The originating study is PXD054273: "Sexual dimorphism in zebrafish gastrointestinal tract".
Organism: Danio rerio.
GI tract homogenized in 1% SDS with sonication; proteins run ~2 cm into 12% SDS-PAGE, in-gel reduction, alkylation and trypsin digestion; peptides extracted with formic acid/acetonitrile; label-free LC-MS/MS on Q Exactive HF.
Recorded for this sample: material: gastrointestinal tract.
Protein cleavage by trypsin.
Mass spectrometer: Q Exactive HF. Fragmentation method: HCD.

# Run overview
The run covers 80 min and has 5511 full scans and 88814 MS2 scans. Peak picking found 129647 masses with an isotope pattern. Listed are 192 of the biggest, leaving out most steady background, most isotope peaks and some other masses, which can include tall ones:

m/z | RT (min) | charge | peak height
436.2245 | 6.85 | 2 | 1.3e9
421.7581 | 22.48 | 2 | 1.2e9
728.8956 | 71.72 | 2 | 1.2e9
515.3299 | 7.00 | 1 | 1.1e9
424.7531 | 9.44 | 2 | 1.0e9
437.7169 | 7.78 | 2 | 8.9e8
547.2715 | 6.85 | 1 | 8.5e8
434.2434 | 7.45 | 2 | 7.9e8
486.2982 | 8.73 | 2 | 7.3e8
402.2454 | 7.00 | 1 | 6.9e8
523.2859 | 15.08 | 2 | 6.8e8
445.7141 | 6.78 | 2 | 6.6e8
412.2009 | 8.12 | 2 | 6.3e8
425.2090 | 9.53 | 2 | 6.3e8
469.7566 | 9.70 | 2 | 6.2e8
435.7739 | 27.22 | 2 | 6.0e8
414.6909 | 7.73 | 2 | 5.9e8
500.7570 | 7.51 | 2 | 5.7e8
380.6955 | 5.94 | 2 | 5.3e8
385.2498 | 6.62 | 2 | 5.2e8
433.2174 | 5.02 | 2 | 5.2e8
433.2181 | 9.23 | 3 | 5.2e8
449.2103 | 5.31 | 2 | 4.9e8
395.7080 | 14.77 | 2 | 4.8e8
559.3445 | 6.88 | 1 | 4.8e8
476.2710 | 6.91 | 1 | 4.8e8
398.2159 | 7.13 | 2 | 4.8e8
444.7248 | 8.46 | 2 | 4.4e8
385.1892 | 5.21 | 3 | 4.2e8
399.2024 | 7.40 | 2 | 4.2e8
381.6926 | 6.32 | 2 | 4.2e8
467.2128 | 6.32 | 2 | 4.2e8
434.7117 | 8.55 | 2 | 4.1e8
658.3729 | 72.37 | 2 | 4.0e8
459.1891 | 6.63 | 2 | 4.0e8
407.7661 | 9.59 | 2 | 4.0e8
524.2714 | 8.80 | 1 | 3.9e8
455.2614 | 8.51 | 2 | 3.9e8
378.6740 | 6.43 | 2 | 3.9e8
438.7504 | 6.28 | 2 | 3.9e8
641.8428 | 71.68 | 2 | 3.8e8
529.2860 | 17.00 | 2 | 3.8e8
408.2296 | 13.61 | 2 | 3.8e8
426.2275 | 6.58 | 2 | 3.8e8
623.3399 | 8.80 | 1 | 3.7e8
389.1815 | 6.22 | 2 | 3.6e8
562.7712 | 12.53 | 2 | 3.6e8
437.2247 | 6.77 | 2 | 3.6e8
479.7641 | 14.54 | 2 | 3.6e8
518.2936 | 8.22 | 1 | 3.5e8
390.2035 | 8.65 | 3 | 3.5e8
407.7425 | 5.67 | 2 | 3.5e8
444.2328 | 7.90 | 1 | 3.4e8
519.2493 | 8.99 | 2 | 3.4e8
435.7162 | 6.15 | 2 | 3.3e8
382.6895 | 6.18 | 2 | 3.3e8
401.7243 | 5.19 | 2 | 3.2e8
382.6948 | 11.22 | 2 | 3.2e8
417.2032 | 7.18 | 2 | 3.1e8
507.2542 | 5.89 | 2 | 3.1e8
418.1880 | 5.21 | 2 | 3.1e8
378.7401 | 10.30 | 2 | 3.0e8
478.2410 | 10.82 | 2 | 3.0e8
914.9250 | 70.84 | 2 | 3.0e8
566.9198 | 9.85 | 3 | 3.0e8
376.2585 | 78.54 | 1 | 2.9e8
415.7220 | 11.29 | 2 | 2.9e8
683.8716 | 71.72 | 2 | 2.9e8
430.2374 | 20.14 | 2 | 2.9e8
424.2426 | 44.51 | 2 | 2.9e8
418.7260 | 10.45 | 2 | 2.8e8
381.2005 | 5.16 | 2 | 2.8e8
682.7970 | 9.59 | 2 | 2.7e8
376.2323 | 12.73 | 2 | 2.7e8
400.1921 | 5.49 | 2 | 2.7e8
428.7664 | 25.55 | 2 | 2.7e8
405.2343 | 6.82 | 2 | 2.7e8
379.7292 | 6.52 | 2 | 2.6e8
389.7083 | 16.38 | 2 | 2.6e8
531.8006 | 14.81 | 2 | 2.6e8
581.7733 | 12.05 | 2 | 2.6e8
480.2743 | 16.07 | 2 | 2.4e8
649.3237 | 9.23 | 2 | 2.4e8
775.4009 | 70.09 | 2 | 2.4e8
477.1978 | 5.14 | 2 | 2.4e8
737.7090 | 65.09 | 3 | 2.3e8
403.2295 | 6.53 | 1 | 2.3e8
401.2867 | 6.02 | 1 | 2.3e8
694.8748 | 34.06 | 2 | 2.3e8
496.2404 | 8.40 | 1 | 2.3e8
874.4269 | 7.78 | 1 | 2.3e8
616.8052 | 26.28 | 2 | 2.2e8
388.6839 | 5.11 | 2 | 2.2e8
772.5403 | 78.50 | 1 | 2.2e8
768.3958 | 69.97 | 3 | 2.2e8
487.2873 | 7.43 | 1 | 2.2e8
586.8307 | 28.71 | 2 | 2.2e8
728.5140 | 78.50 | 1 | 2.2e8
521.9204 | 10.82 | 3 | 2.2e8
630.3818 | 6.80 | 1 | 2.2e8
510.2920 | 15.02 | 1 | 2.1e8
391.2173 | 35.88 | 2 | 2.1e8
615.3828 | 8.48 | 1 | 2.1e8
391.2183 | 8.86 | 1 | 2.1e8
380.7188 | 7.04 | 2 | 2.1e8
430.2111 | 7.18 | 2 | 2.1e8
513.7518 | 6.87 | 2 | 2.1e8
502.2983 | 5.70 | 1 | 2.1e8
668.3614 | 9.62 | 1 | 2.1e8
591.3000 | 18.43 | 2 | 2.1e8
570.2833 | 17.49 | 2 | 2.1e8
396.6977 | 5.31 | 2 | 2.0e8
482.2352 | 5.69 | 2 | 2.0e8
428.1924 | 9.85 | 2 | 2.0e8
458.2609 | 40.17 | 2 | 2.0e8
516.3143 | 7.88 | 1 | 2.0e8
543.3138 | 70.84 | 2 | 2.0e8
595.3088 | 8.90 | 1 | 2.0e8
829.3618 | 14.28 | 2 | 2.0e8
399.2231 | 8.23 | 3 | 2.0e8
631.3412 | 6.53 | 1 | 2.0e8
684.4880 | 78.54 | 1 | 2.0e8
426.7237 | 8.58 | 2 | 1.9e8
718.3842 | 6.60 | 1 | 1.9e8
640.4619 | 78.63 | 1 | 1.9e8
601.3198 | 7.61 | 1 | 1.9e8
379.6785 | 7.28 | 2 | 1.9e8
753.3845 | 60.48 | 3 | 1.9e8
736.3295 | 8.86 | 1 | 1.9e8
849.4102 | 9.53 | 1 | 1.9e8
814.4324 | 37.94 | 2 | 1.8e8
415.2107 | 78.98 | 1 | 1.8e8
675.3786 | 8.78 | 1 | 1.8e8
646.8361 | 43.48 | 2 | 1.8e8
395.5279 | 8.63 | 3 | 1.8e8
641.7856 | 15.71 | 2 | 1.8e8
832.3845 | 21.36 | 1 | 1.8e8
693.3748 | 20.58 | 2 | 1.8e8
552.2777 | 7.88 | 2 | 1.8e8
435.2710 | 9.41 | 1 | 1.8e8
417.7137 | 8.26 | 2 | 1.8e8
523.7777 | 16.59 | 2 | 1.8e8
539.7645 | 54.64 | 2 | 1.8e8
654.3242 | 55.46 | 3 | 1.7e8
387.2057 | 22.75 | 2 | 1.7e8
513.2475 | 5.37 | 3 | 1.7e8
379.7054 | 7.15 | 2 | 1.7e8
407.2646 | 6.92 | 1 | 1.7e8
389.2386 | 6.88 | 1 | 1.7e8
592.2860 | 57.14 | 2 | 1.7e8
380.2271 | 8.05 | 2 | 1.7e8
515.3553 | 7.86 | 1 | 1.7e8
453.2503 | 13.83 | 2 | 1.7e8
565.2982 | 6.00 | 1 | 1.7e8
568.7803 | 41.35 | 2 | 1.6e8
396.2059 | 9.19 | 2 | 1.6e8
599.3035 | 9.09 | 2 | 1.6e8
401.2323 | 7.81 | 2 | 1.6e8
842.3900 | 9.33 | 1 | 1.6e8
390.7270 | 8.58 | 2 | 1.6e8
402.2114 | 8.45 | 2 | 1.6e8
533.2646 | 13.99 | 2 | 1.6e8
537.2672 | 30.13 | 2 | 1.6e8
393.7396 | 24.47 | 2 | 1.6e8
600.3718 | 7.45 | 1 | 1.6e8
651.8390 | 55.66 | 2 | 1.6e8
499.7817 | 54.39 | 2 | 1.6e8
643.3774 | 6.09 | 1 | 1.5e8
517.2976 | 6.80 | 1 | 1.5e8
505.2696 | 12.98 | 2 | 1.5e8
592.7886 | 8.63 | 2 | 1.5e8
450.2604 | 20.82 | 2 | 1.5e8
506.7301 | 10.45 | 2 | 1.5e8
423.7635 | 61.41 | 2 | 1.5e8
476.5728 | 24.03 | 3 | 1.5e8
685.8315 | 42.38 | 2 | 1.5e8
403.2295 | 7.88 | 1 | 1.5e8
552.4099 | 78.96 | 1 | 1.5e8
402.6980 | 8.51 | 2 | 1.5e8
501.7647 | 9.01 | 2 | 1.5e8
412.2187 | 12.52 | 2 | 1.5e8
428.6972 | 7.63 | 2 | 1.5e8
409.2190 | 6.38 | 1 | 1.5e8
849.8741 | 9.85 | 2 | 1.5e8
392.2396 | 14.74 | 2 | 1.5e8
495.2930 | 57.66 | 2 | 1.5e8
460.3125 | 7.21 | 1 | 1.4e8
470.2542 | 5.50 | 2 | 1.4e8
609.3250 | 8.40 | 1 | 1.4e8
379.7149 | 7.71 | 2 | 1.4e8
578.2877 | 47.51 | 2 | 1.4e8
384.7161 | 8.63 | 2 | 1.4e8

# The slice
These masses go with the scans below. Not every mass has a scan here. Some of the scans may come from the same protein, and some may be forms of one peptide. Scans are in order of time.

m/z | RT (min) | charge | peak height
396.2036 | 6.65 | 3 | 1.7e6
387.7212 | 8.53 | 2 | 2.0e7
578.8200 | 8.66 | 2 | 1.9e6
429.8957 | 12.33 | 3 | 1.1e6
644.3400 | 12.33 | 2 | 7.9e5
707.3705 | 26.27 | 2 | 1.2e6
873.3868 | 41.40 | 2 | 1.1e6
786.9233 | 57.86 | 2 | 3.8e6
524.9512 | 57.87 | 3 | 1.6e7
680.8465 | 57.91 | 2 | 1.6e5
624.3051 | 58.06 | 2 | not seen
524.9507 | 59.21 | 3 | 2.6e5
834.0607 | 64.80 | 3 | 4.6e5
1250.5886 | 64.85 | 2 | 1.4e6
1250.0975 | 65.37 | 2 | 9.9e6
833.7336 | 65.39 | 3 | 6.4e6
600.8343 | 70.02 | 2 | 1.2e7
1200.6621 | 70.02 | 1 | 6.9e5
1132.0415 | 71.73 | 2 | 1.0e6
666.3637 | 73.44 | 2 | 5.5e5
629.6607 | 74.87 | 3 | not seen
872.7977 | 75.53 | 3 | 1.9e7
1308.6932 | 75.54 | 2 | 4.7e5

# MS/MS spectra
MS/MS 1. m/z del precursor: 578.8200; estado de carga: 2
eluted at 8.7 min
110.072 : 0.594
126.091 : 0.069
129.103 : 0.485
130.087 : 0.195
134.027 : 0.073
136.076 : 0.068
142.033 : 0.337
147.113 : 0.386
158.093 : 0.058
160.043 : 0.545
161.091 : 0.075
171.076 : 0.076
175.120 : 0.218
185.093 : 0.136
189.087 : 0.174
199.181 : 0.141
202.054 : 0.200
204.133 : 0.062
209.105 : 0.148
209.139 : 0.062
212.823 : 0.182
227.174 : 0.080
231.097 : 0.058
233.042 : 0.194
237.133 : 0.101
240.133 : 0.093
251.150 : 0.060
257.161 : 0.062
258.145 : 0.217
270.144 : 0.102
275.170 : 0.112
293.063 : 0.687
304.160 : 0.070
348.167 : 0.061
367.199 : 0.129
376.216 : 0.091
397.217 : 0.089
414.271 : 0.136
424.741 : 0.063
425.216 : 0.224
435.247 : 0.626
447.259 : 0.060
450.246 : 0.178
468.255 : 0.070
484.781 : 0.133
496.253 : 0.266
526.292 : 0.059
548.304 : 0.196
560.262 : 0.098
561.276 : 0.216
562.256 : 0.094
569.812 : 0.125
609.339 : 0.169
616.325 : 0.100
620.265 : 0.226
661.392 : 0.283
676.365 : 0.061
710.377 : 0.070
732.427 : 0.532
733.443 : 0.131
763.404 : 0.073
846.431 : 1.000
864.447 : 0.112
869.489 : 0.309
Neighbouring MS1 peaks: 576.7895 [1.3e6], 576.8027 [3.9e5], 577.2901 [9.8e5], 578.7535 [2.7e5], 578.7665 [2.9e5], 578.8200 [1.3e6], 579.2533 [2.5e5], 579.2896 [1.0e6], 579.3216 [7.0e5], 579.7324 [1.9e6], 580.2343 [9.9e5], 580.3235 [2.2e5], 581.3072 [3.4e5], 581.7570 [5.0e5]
Annotation:
435.247 → y8^2
110.072 → Imm-H
732.427 → y7
129.103 → y1-H2O
147.113 → y1
869.489 → y8
661.392 → y6
496.253 → b5
425.216 → b4
258.145 → y2-NH3
548.304 → y5
130.087 → y1-NH3
189.087 → b2
609.339 → b6
209.105 → int HA
484.781 → y9^2
569.812 → prec-H2O^2
275.170 → y2
270.144 → b3-H2O
237.133 → int VH
376.216 → y3
171.076 → b2-H2O
161.091 → a2
763.404 → b8-H2O
468.255 → a5
710.377 → b7
209.139 → int VH-CO
257.161 → y2-H2O
447.259 → y4
526.292 → y10-H2O^2
Candidate peptides: {"STVHAITATQK": 0.99}

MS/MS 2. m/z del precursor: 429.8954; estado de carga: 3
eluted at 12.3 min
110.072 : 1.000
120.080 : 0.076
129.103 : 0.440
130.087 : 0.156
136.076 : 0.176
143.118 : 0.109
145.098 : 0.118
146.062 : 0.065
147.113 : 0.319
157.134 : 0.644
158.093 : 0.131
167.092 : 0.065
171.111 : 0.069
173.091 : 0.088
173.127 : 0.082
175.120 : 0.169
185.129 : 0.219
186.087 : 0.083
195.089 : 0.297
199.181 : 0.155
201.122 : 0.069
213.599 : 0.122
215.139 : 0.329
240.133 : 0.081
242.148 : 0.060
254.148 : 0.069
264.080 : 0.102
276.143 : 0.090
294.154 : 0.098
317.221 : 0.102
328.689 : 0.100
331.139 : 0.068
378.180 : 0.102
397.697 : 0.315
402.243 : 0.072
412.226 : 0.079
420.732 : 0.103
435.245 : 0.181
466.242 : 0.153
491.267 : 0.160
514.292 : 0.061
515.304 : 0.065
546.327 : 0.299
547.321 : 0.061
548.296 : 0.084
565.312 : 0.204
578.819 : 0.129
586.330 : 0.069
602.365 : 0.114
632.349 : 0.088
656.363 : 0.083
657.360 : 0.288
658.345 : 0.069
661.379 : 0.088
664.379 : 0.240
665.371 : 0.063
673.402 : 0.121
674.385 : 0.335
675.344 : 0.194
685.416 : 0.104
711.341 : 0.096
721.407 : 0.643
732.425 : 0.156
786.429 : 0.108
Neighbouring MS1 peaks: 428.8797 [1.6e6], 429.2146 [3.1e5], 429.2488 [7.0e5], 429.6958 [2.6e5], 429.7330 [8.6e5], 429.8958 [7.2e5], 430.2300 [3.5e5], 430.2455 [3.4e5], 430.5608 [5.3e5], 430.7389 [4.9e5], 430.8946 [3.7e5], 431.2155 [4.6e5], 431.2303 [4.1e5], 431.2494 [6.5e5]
Against scan 1, this peptide measures about 131.04 Da heavier. The peaks in common include scan 1's y1, y7 and y8^2.
Annotation:
110.072 → Imm-H
129.103 → y1-H2O
147.113 → y1
435.245 → y8^2
130.087 → y1-NH3
732.425 → y7
578.819 → y11^2
Candidate peptides: {"MSTVHAITATQK": 0.95}

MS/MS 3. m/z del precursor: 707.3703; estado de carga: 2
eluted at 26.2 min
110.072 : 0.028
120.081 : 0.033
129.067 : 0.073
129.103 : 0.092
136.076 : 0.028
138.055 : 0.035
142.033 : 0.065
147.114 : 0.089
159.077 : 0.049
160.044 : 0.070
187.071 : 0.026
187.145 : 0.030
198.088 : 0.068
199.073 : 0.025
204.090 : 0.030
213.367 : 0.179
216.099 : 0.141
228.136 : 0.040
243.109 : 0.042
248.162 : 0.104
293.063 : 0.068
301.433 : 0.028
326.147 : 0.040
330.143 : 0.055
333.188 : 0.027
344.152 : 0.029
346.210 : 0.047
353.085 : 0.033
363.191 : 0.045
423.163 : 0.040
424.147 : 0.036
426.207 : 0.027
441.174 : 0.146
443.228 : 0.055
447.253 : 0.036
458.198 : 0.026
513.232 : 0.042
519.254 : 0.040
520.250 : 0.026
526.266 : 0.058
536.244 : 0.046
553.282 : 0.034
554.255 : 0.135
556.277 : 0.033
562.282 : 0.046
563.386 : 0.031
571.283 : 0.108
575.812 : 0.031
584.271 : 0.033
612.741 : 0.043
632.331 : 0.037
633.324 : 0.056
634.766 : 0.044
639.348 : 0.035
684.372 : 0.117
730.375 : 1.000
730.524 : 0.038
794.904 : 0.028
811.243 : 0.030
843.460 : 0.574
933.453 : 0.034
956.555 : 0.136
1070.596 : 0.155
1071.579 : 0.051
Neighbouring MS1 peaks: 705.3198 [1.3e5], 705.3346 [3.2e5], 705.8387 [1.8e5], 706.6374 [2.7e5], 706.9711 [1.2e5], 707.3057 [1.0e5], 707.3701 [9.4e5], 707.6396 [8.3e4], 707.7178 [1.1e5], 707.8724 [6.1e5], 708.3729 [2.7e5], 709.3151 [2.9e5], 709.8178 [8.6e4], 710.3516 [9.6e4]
Annotation:
730.375 → y8
843.460 → y9
1070.596 → y11
441.174 → b5-NH3
216.099 → b3
956.555 → y10
554.255 → b6-NH3
684.372 → b7
571.283 → b6
129.103 → y1-H2O
147.114 → y1
129.067 → b2
198.088 → b3-H2O
633.324 → y7
330.143 → int SQN
443.228 → int SQNI
159.077 → int AS
346.210 → y4
562.282 → y6
243.109 → int QN
513.232 → int PAS(fo)TGA
326.147 → b4-H2O
228.136 → int NI
447.253 → y5
553.282 → b6-H2O
344.152 → b4
187.071 → int AS(fo)
458.198 → b5
Candidate peptides: {"GASQNIIPAS(fo)TGAAK": 0.85}

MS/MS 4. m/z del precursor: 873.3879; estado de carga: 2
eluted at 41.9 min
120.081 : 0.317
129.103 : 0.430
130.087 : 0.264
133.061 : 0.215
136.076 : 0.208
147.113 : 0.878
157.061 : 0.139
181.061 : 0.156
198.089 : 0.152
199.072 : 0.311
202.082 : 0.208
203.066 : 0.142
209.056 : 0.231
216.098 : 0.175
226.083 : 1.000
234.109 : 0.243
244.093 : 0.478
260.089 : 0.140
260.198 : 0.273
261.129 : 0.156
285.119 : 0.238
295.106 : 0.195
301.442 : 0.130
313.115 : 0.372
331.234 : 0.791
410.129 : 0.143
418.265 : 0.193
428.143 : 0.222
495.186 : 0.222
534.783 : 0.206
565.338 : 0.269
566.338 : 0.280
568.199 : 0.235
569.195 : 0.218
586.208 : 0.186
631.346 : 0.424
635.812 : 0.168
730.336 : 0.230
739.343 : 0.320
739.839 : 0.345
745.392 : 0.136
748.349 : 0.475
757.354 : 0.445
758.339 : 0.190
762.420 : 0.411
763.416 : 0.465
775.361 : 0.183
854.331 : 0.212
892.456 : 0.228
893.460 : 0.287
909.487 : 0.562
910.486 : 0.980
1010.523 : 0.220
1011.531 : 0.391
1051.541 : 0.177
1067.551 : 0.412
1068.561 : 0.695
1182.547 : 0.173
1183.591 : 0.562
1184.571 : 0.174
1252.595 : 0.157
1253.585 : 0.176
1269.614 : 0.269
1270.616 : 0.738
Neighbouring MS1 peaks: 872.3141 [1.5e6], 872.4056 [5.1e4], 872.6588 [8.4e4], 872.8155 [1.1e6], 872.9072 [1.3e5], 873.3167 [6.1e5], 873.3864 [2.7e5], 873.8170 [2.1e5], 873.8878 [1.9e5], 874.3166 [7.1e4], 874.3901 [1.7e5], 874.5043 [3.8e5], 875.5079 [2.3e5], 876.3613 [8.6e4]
Annotation:
234.109 → y2
495.186 → y4
133.061 → y1
854.331 → y8
136.076 → Imm-Y
775.361 → b7-H2O
216.098 → y2-H2O
Candidate peptides: {"YDNSLTVVSNASC(cam)TTN": 0.75}

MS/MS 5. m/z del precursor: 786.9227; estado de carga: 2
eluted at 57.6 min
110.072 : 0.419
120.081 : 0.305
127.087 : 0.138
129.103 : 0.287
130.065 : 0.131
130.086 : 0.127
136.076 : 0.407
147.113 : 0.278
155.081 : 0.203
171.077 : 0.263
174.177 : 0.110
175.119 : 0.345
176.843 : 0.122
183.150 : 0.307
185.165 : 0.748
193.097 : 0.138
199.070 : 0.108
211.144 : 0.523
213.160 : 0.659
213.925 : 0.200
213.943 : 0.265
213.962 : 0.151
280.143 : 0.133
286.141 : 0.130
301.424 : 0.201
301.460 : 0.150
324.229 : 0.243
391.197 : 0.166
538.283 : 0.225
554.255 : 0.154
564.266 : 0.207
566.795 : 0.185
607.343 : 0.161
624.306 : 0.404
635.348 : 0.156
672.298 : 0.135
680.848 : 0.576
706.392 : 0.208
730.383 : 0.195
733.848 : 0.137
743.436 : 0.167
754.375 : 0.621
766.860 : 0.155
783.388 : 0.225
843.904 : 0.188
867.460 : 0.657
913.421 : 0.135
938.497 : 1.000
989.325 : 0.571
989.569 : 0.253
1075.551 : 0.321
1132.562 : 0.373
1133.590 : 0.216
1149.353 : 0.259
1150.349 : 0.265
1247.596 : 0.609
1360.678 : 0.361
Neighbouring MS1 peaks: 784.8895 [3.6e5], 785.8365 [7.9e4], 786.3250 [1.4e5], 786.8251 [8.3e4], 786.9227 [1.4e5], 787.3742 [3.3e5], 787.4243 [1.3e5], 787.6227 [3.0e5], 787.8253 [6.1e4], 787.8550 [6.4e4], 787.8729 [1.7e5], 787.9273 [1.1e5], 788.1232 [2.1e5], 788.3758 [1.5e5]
Annotation:
938.497 → y8
185.165 → a2
213.160 → b2
867.460 → y7
754.375 → y6
1247.596 → y11
680.848 → y12^2
110.072 → Imm-H
136.076 → Imm-Y
624.306 → y11^2
1132.562 → y10
1360.678 → y12
175.119 → y1
1075.551 → y9
538.283 → y9^2
706.392 → b7
730.383 → y13^2
566.795 → y10^2
391.197 → y3
635.348 → b6
554.255 → y4
286.141 → int IDG
Candidate peptides: {"LVIDGHAITVYSER": 0.99}

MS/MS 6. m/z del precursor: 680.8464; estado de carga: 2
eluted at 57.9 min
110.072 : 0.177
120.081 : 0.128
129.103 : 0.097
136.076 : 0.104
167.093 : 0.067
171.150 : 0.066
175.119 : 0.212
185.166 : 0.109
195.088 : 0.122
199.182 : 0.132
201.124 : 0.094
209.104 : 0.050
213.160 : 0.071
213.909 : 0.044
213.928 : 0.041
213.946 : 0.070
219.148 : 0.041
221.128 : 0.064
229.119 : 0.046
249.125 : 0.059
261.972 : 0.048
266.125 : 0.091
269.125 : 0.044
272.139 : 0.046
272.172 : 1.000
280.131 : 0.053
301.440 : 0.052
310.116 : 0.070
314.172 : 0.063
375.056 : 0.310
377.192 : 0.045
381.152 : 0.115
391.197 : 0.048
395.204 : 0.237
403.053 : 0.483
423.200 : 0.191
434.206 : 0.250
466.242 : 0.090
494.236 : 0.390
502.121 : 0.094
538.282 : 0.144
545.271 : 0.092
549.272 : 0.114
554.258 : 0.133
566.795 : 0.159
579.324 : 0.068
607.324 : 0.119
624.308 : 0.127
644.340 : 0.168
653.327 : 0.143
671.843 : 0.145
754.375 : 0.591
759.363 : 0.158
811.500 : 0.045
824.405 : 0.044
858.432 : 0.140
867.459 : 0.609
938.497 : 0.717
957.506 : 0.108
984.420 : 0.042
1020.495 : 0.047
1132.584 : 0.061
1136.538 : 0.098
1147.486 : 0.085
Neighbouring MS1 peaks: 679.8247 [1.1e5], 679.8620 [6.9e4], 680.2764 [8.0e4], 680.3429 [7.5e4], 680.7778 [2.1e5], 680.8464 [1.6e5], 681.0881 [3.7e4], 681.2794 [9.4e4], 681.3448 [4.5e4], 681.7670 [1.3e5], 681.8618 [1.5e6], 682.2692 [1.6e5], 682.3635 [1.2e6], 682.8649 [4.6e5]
Against scan 5, the neutral mass is about 212.15 Da lighter. Recurring here: that scan's y4, y6, y7, y8, y9^2, y10, y10^2 and y11^2. Shifted by that mass: scan 5's b6 to 423.200 (b4 here), b7 to 494.236 (b5 here).
Annotation:
938.497 → y8
867.459 → y7
754.375 → y6
494.236 → b5
395.204 → a4
175.119 → y1
423.200 → b4
110.072 → Imm-H
566.795 → y10^2
671.843 → prec-H2O^2
538.282 → y9^2
653.327 → y5
554.258 → y4
624.308 → y11^2
195.088 → int GH
607.324 → b6
381.152 → int DGHA
136.076 → Imm-Y
201.124 → a2
266.125 → int GHA
466.242 → a5
310.116 → int DGH
579.324 → a6
167.093 → int GH-CO
1132.584 → y10
209.104 → int HA
391.197 → y3
229.119 → b2
Candidate peptides: {"IDGHAITVYSER": 0.99}

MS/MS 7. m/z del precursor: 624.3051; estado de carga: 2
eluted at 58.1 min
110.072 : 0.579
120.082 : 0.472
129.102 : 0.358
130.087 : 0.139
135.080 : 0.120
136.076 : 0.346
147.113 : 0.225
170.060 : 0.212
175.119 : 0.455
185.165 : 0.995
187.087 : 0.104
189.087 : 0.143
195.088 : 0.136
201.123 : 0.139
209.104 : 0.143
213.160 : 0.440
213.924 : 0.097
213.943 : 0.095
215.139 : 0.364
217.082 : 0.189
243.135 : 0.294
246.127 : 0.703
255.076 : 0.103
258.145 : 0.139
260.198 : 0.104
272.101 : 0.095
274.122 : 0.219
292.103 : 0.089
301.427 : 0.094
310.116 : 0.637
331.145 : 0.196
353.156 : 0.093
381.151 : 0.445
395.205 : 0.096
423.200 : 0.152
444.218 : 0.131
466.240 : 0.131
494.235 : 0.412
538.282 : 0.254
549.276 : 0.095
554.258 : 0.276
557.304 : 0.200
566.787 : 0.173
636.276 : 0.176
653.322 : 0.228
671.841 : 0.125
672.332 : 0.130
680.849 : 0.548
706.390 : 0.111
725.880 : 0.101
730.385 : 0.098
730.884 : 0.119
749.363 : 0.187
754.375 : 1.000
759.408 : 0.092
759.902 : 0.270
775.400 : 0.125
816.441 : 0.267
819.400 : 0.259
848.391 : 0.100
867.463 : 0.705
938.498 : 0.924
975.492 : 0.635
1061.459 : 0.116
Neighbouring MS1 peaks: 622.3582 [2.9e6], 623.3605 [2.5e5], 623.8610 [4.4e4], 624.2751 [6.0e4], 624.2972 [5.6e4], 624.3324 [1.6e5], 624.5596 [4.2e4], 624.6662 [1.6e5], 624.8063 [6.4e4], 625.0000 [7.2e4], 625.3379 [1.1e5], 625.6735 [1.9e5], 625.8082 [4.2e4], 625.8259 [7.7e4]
Relative to scan 6, this peptide measures about 113.08 Da lighter. Shared peaks include scan 6's y1, y4, y5, y6, y7, y8, y9^2 and y10^2. Moved by the same mass: scan 6's b4 to 310.116 (b3 here), b5 to 381.151 (b4 here), b6 to 494.235 (b5 here).
Annotation:
754.375 → y6
938.498 → y8
867.463 → y7
310.116 → b3
110.072 → Imm-H
175.119 → y1
381.151 → b4
494.235 → b5
136.076 → Imm-Y
554.258 → y4
538.282 → y9^2
653.322 → y5
566.787 → y10^2
466.240 → a5
353.156 → a4
292.103 → b3-H2O
Candidate peptides: {"DGHAITVYSER": 0.99}

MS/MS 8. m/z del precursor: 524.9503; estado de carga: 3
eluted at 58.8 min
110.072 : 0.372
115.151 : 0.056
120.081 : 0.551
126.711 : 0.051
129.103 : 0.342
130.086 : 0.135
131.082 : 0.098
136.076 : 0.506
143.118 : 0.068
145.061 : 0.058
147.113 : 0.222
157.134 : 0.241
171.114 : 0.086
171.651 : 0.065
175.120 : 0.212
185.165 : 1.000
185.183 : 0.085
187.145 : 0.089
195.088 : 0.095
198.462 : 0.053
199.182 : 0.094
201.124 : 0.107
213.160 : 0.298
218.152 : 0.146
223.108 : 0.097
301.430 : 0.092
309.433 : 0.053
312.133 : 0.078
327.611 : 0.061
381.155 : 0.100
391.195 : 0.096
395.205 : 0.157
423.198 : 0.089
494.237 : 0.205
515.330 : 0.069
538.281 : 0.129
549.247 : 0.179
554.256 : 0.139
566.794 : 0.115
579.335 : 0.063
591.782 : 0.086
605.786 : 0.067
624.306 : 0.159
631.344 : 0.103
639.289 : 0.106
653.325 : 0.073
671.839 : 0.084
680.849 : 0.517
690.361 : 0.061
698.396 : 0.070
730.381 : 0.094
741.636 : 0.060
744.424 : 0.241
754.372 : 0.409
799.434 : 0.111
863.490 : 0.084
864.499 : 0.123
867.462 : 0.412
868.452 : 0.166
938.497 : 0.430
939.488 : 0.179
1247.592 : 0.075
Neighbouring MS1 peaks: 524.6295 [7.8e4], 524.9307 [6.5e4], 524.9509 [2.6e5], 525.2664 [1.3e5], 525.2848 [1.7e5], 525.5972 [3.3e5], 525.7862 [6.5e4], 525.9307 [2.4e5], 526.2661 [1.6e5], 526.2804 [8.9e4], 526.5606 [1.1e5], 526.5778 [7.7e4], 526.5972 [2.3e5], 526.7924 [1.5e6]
The same neutral mass as scan 5, in a different charge state. The peaks in common include scan 5's y7, y8, y9^2, y10^2, y11, y11^2, y12^2 and y13^2.
Annotation:
185.165 → a2
680.849 → y12^2
136.076 → Imm-Y
938.497 → y8
867.462 → y7
754.372 → y6
110.072 → Imm-H
213.160 → b2
175.120 → y1
624.306 → y11^2
554.256 → y4
538.281 → y9^2
566.794 → y10^2
201.124 → int TV
381.155 → int DGHA
391.195 → y3
195.088 → int GH
730.381 → y13^2
423.198 → int IDGH
671.839 → y12-H2O^2
1247.592 → y11
653.325 → y5
Candidate peptides: {"LVIDGHAITVYSER": 0.99}

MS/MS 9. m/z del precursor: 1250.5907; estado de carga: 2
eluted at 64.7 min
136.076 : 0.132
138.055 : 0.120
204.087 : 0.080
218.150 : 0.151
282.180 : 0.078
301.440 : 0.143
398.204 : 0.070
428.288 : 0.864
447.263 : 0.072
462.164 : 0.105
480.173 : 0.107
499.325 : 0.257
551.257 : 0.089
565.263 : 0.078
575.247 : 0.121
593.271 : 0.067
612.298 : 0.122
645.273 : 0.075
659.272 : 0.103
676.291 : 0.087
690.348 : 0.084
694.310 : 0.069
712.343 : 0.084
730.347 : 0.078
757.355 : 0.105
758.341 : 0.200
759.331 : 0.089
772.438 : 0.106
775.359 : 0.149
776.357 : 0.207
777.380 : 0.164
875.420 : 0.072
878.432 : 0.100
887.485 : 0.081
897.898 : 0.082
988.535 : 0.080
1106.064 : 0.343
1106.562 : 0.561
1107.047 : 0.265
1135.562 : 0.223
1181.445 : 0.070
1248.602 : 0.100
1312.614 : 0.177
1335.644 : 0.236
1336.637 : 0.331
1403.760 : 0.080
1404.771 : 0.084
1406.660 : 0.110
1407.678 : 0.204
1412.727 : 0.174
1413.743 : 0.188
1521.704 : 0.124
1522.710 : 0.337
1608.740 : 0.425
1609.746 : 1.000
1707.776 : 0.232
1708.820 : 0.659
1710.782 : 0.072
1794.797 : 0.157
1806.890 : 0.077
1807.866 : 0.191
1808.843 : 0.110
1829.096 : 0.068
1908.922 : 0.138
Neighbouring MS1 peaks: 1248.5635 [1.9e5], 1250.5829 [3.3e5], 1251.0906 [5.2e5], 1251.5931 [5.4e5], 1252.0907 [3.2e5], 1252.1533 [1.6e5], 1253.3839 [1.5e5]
Annotation:
428.288 → y4
1608.740 → y15
1336.637 → y12 M+1
499.325 → y5
1335.644 → y12
776.357 → b7-NH3
218.150 → y2
775.359 → b7-H2O
136.076 → Imm-Y
1521.704 → y14
575.247 → b5-H2O
480.173 → b4
772.438 → y7
462.164 → b4-H2O
1248.602 → y11
676.291 → b6-H2O
282.180 → int LAP
1806.890 → y17
875.420 → b8-NH3
694.310 → b6
Candidate peptides: {"YDNSLTVVSN(deam)ASC(cam)TTNC(cam)LAPLAK": 0.85, "YDNSLTVVSNASC(cam)TTN(deam)C(cam)LAPLAK": 0.05}

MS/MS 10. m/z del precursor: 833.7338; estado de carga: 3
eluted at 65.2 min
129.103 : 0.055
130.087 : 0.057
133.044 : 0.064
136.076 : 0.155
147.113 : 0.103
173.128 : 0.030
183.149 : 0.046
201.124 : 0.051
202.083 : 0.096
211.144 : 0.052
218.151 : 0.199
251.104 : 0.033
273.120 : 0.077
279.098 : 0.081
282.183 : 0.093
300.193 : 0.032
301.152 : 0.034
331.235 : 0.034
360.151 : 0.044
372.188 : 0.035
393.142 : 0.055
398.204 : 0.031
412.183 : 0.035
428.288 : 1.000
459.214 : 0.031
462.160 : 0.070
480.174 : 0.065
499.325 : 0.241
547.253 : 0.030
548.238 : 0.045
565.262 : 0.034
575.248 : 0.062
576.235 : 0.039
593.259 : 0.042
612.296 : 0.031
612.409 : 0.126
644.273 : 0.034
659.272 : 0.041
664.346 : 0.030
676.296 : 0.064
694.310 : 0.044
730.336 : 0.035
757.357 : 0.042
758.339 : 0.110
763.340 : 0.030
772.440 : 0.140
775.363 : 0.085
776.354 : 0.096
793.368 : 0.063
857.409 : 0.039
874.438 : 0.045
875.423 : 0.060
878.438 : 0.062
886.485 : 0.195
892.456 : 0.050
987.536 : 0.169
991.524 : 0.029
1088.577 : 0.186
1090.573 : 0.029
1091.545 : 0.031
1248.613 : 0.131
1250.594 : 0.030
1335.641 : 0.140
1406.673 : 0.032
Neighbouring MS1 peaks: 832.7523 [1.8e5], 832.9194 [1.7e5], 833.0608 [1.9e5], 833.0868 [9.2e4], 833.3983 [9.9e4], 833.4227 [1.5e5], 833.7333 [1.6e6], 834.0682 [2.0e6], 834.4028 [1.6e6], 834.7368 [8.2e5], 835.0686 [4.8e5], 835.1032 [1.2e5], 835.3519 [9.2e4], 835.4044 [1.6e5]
Against scan 9, the neutral mass is about 0.99 Da lighter. Recurring here: scan 9's b4, b6, y2, y4, y5, y7, y11 and y12.
Annotation:
428.288 → y4
499.325 → y5
218.151 → y2
886.485 → y8
1088.577 → y10
987.536 → y9
136.076 → Imm-Y
772.440 → y7
1335.641 → y12
1248.613 → y11
612.409 → y6
147.113 → y1
776.354 → b7-NH3
202.083 → int NS
282.183 → int LAP
775.363 → b7-H2O
279.098 → b2
273.120 → int SNA
462.160 → b4-H2O
480.174 → b4
676.296 → b6-H2O
133.044 → Imm-C(cam)
793.368 → b7
575.248 → b5-H2O
875.423 → b8-NH3
130.087 → y1-NH3
393.142 → b3
129.103 → y1-H2O
211.144 → int PL
201.124 → y2-NH3
183.149 → int PL-CO
874.438 → b8-H2O
694.310 → b6
360.151 → int SNAS
593.259 → b5
576.235 → b5-NH3
372.188 → int VSNA
331.235 → y3
565.262 → a5
301.152 → int VSN
251.104 → a2
300.193 → int TVV
1406.673 → y13
Candidate peptides: {"YDNSLTVVSNASC(cam)TTNC(cam)LAPLAK": 0.99}

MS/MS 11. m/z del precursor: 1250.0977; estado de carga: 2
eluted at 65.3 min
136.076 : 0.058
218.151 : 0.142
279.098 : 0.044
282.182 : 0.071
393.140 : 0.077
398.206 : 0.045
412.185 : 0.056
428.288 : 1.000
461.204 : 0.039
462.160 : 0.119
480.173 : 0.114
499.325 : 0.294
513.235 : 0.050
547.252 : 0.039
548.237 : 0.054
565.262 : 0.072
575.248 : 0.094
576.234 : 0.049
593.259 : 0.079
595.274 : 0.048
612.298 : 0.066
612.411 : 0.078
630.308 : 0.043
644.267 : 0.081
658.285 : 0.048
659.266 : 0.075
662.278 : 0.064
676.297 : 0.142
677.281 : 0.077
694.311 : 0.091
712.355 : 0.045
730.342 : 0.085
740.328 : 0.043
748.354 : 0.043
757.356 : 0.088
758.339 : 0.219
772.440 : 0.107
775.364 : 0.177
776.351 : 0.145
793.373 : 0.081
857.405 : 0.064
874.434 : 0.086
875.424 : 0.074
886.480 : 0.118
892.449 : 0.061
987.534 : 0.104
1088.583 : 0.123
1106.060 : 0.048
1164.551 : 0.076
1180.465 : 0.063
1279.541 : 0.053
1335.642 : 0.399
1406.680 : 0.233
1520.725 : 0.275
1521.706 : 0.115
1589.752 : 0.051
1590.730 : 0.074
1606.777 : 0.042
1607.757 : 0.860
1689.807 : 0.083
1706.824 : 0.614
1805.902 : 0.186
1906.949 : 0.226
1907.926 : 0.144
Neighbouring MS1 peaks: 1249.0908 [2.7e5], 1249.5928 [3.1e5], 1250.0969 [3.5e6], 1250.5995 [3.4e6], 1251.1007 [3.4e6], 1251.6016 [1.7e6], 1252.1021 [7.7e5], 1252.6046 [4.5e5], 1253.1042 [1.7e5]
Same neutral mass as scan 10, in a different charge state and at about the same time. Shared peaks include that scan's y5, y6, y7, y8, y9, y10, y12 and y13.
Annotation:
428.288 → y4
1607.757 → y15
1706.824 → y16
1335.642 → y12
499.325 → y5
1520.725 → y14
1406.680 → y13
1906.949 → y18
1805.902 → y17
775.364 → b7-H2O
776.351 → b7-NH3
218.151 → y2
676.297 → b6-H2O
1088.583 → y10
462.160 → b4-H2O
886.480 → y8
480.173 → b4
772.440 → y7
987.534 → y9
575.248 → b5-H2O
694.311 → b6
874.434 → b8-H2O
1689.807 → y16-NH3
793.373 → b7
593.259 → b5
612.411 → y6
677.281 → b6-NH3
393.140 → b3
1164.551 → b11
875.424 → b8-NH3
1590.730 → y15-NH3
565.262 → a5
282.182 → int LAP
892.449 → b8
136.076 → Imm-Y
1589.752 → y15-H2O
576.234 → b5-NH3
279.098 → b2
Candidate peptides: {"YDNSLTVVSNASC(cam)TTNC(cam)LAPLAK": 0.99}

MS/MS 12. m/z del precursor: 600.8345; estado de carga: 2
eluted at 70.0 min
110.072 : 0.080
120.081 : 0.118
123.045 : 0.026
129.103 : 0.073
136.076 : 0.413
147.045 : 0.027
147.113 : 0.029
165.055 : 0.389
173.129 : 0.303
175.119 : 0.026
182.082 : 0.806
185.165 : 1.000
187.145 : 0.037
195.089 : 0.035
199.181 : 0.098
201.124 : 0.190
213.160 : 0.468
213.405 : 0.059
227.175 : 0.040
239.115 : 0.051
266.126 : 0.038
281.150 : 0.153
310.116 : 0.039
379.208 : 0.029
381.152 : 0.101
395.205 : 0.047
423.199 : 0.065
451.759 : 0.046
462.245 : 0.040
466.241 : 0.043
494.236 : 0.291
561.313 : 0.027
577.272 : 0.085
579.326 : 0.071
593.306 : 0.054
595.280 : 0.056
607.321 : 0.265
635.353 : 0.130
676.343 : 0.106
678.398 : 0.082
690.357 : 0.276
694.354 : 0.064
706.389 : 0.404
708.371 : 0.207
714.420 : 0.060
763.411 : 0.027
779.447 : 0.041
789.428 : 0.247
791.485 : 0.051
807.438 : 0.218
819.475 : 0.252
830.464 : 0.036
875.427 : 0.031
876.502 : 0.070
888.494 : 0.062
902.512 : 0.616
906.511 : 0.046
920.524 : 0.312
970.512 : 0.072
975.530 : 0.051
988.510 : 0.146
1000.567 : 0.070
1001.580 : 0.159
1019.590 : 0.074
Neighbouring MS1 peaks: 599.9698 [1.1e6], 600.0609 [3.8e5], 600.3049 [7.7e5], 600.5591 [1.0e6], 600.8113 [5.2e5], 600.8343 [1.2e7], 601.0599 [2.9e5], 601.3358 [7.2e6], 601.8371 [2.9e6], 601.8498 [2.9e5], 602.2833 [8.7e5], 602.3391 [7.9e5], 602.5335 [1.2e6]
Relative to scan 8, this peptide measures about 372.17 Da lighter. Recurring here: that scan's b2. Shifted by that mass: scan 8's y4 to 182.082 (y1 here), y5 to 281.150 (y2 here), y11 to 875.427 (y8 here).
Annotation:
185.165 → a2
182.082 → y1
902.512 → b9-H2O
213.160 → b2
136.076 → Imm-Y
706.389 → b7
920.524 → b9
173.129 → int TV-CO
819.475 → b8
201.124 → int TV
1001.580 → b10-H2O
281.150 → y2
988.510 → y9
635.353 → b6
381.152 → int DGHA
678.398 → a7
110.072 → Imm-H
1019.590 → b10
423.199 → int IDGH
451.759 → b9-H2O^2
310.116 → int DGH
266.126 → int GHA
195.089 → int GH
875.427 → y8
379.208 → int GHAI
Candidate peptides: {"LVIDGHAITVY": 0.99}

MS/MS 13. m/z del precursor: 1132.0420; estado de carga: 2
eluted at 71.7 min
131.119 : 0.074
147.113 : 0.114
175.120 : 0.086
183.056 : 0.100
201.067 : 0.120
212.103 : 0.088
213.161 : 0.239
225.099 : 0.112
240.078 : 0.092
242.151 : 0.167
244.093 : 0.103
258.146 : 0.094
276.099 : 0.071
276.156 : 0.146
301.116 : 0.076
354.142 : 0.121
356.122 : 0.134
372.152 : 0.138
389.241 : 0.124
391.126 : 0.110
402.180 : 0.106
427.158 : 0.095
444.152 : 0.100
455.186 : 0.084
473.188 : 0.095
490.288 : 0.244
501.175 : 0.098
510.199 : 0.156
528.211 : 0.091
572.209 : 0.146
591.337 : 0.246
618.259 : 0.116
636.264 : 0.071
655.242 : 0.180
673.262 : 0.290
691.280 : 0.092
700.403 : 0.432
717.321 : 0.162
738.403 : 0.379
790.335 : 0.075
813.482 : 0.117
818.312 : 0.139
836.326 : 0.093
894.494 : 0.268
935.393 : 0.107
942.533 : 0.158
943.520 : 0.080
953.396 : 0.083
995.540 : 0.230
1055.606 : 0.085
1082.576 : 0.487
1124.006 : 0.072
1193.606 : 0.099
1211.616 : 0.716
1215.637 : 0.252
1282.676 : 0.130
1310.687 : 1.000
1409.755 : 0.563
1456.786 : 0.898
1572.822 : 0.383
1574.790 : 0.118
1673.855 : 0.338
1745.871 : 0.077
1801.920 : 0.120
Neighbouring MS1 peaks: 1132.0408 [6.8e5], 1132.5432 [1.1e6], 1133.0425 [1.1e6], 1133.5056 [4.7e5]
Annotation:
1310.687 → y12
1211.616 → y11
1409.755 → y13
1082.576 → y10
1572.822 → y14
738.403 → y6
1673.855 → y15
673.262 → b7-H2O
894.494 → y8
591.337 → y5
490.288 → y4
995.540 → y9
276.156 → y2
572.209 → b6-H2O
389.241 → y3
1801.920 → y17
147.113 → y1
391.126 → b3
935.393 → b9-H2O
244.093 → int GDA
444.152 → b4-H2O
1193.606 → y11-H2O
501.175 → b5-H2O
258.146 → y2-H2O
836.326 → b8-H2O
953.396 → b9
301.116 → int GDAG
276.099 → b2
Candidate peptides: {"W(diox)GDAGATYVVESTGVFTTIEK": 0.85}

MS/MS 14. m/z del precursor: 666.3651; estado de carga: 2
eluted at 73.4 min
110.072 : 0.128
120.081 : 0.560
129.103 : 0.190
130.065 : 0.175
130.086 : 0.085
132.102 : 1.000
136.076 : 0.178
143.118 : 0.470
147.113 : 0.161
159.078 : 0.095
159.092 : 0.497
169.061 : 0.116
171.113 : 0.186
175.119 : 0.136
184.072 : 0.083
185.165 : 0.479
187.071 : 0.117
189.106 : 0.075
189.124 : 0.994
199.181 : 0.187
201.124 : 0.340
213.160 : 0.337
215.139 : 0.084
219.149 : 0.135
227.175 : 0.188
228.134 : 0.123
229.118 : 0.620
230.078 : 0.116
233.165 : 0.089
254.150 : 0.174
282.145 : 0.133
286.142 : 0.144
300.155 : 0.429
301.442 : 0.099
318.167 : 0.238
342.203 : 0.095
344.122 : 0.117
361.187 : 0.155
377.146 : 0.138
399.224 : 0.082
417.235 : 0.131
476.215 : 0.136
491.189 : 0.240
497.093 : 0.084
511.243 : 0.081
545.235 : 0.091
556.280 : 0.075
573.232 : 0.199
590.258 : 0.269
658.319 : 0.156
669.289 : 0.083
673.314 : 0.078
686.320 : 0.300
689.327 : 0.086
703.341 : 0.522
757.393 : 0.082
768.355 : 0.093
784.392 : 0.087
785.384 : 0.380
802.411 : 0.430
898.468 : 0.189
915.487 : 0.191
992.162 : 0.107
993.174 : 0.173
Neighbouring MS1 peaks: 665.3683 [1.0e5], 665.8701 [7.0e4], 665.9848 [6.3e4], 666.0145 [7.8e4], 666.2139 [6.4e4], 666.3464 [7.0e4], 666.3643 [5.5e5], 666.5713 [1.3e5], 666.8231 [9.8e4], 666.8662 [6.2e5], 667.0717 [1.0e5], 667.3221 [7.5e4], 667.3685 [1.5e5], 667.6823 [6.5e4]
Annotation:
132.102 → y1
189.124 → y2
229.118 → int VE
120.081 → Imm-F
703.341 → b6
185.165 → a2
802.411 → b7
300.155 → y3-H2O
785.384 → b7-NH3
201.124 → int VE-CO
213.160 → b2
686.320 → b6-NH3
491.189 → int NDNF
318.167 → y3
898.468 → b8-NH3
171.113 → y2-H2O
361.187 → int NFV
286.142 → int VEG
377.146 → int DNF
476.215 → int DNFV
417.235 → y4
228.134 → int IN
344.122 → int NDN
187.071 → int EG
230.078 → int ND
169.061 → int EG-H2O
159.078 → int EG-CO
342.203 → int IVE
399.224 → y4-H2O
Candidate peptides: {"VINDNFVIVEGL": 0.99}

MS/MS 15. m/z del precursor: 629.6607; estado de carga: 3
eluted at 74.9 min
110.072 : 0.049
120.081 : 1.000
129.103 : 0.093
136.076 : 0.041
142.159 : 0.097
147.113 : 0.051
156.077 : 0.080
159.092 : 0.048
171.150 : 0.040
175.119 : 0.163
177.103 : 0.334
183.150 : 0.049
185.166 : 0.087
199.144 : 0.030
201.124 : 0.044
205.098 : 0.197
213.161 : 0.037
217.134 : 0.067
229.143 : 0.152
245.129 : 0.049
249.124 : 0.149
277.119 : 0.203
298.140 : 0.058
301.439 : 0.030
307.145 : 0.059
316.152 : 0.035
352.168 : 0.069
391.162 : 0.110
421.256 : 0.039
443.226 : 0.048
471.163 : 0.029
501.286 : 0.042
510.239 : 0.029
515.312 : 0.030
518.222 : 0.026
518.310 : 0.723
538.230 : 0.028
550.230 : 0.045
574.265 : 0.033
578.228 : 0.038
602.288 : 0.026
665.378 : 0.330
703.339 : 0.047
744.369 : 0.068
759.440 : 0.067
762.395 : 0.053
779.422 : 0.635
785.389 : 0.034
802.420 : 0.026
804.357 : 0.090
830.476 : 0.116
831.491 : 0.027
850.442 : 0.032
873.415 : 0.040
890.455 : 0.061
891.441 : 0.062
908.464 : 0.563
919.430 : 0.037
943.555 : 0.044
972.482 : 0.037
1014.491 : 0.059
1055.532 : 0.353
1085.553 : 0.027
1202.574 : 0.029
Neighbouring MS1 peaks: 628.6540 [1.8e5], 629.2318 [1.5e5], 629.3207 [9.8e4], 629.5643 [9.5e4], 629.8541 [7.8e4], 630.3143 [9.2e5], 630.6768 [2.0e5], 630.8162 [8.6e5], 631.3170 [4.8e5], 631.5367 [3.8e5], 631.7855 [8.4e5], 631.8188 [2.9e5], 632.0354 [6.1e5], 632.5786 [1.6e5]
Compared with scan 14, this peptide measures about 555.24 Da heavier. The peaks in common include that scan's b2, b6 and b7. Moved by the same mass: scan 14's y2 to 744.369 (y7 here), y3 to 873.415 (y8 here), y4 to 972.482 (y9 here).
Annotation:
120.081 → Imm-F
185.166 → a2
156.077 → y1
744.369 → y7
110.072 → Imm-H
443.226 → y4
703.339 → b6
873.415 → y8
213.161 → b2
972.482 → y9
785.389 → b7-NH3
574.265 → y5
1085.553 → y10
802.420 → b7
Candidate peptides: {"VINDNFVIVEGLMSTVH": 0.90}

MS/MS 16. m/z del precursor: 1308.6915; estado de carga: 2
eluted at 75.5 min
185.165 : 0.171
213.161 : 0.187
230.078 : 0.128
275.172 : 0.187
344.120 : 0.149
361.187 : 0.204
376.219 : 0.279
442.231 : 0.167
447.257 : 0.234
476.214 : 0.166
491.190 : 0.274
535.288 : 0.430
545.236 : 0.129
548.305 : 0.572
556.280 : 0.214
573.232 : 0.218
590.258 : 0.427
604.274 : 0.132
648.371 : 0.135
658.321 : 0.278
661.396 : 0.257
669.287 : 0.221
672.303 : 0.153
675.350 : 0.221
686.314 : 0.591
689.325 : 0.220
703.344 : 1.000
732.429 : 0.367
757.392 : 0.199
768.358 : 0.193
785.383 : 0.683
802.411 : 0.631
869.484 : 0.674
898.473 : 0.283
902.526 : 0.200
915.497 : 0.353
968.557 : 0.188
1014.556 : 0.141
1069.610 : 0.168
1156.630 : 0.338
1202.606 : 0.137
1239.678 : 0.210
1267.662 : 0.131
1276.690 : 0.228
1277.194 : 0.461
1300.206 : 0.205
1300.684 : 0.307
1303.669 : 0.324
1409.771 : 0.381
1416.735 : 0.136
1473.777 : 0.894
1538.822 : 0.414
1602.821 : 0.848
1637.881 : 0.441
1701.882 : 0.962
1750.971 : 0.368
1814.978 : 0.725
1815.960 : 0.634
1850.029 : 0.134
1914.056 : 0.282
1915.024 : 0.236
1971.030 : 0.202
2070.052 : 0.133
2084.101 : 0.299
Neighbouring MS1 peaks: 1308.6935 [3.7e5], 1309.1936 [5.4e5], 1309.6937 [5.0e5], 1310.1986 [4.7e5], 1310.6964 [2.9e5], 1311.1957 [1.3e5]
Relative to scan 15, the neutral mass is about 729.41 Da heavier. Recurring here: scan 15's b2, b6 and b7. Shifted by that mass: scan 15's y5 to 1303.669 (y12 here), y7 to 1473.777 (y14 here), y8 to 1602.821 (y15 here), y9 to 1701.882 (y16 here), y10 to 1814.978 (y17 here).
Annotation:
703.344 → b6
1701.882 → y16
1473.777 → y14
1602.821 → y15
1814.978 → y17
785.383 → b7-NH3
869.484 → y8
802.411 → b7
686.314 → b6-NH3
548.305 → y5
1277.194 → prec-CH4SO^2 M+1
1637.881 → y16-CH4SO
1538.822 → y15-CH4SO
1409.771 → y14-CH4SO
1750.971 → y17-CH4SO
732.429 → y7
915.497 → b8
1156.630 → y11
1303.669 → y12
898.473 → b8-NH3
1914.056 → y18
376.219 → y3
491.190 → int NDNF
661.396 → y6
447.257 → y4
1276.690 → prec-CH4SO^2
675.350 → a6
556.280 → b5
1239.678 → y12-CH4SO
361.187 → int NFV
968.557 → y9
275.172 → y2
213.161 → b2
185.165 → a2
1069.610 → y10
442.231 → b4
476.214 → int DNFV
344.120 → int NDN
1014.556 → b9
1202.606 → y22^2
1416.735 → y13
230.078 → int ND
Candidate peptides: {"VINDNFVIVEGLM(ox)STVHAITATQK": 0.99}

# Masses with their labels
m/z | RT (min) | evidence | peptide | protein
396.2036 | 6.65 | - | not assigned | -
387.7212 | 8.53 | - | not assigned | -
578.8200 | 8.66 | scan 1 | STVHAITATQK | gapdh
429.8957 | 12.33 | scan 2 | MSTVHAITATQK | gapdh
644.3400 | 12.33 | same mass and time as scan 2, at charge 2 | MSTVHAITATQK | gapdh
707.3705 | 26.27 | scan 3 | GASQNIIPAS(fo)TGAAK | gapdh
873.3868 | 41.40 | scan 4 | YDNSLTVVSNASC(cam)TTN (uncertain) | gapdh, if the peptide is right
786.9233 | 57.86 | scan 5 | LVIDGHAITVYSER | gapdh
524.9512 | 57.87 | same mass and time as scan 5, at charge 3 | LVIDGHAITVYSER | gapdh
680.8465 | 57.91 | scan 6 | IDGHAITVYSER | gapdh
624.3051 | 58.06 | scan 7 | DGHAITVYSER | gapdh
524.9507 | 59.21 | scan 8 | LVIDGHAITVYSER | gapdh
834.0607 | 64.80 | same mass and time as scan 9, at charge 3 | YDNSLTVVSN(deam)ASC(cam)TTNC(cam)LAPLAK (site uncertain) | gapdh
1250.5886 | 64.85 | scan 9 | YDNSLTVVSN(deam)ASC(cam)TTNC(cam)LAPLAK (site uncertain) | gapdh
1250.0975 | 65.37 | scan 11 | YDNSLTVVSNASC(cam)TTNC(cam)LAPLAK | gapdh
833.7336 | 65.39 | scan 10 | YDNSLTVVSNASC(cam)TTNC(cam)LAPLAK | gapdh
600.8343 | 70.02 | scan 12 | LVIDGHAITVY | gapdh
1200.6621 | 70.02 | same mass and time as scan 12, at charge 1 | LVIDGHAITVY | gapdh
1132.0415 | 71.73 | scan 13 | W(diox)GDAGATYVVESTGVFTTIEK | gapdh
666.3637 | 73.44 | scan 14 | VINDNFVIVEGL | gapdh
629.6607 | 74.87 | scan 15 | VINDNFVIVEGLMSTVH | gapdh
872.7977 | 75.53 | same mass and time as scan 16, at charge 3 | VINDNFVIVEGLM(ox)STVHAITATQK | gapdh
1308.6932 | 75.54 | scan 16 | VINDNFVIVEGLM(ox)STVHAITATQK | gapdh

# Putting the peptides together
- Scans 1, 2, 3, 5, 6, 7, 8, 9, 10, 11, 12, 13, 14, 15 and 16: 12 peptides of Glyceraldehyde-3-phosphate dehydrogenase (gapdh, Q5XJ10). These scans cover residues 65-78, 85-105, 138-184 and 199-213 of its 333 residues. Scan 4 may belong here too.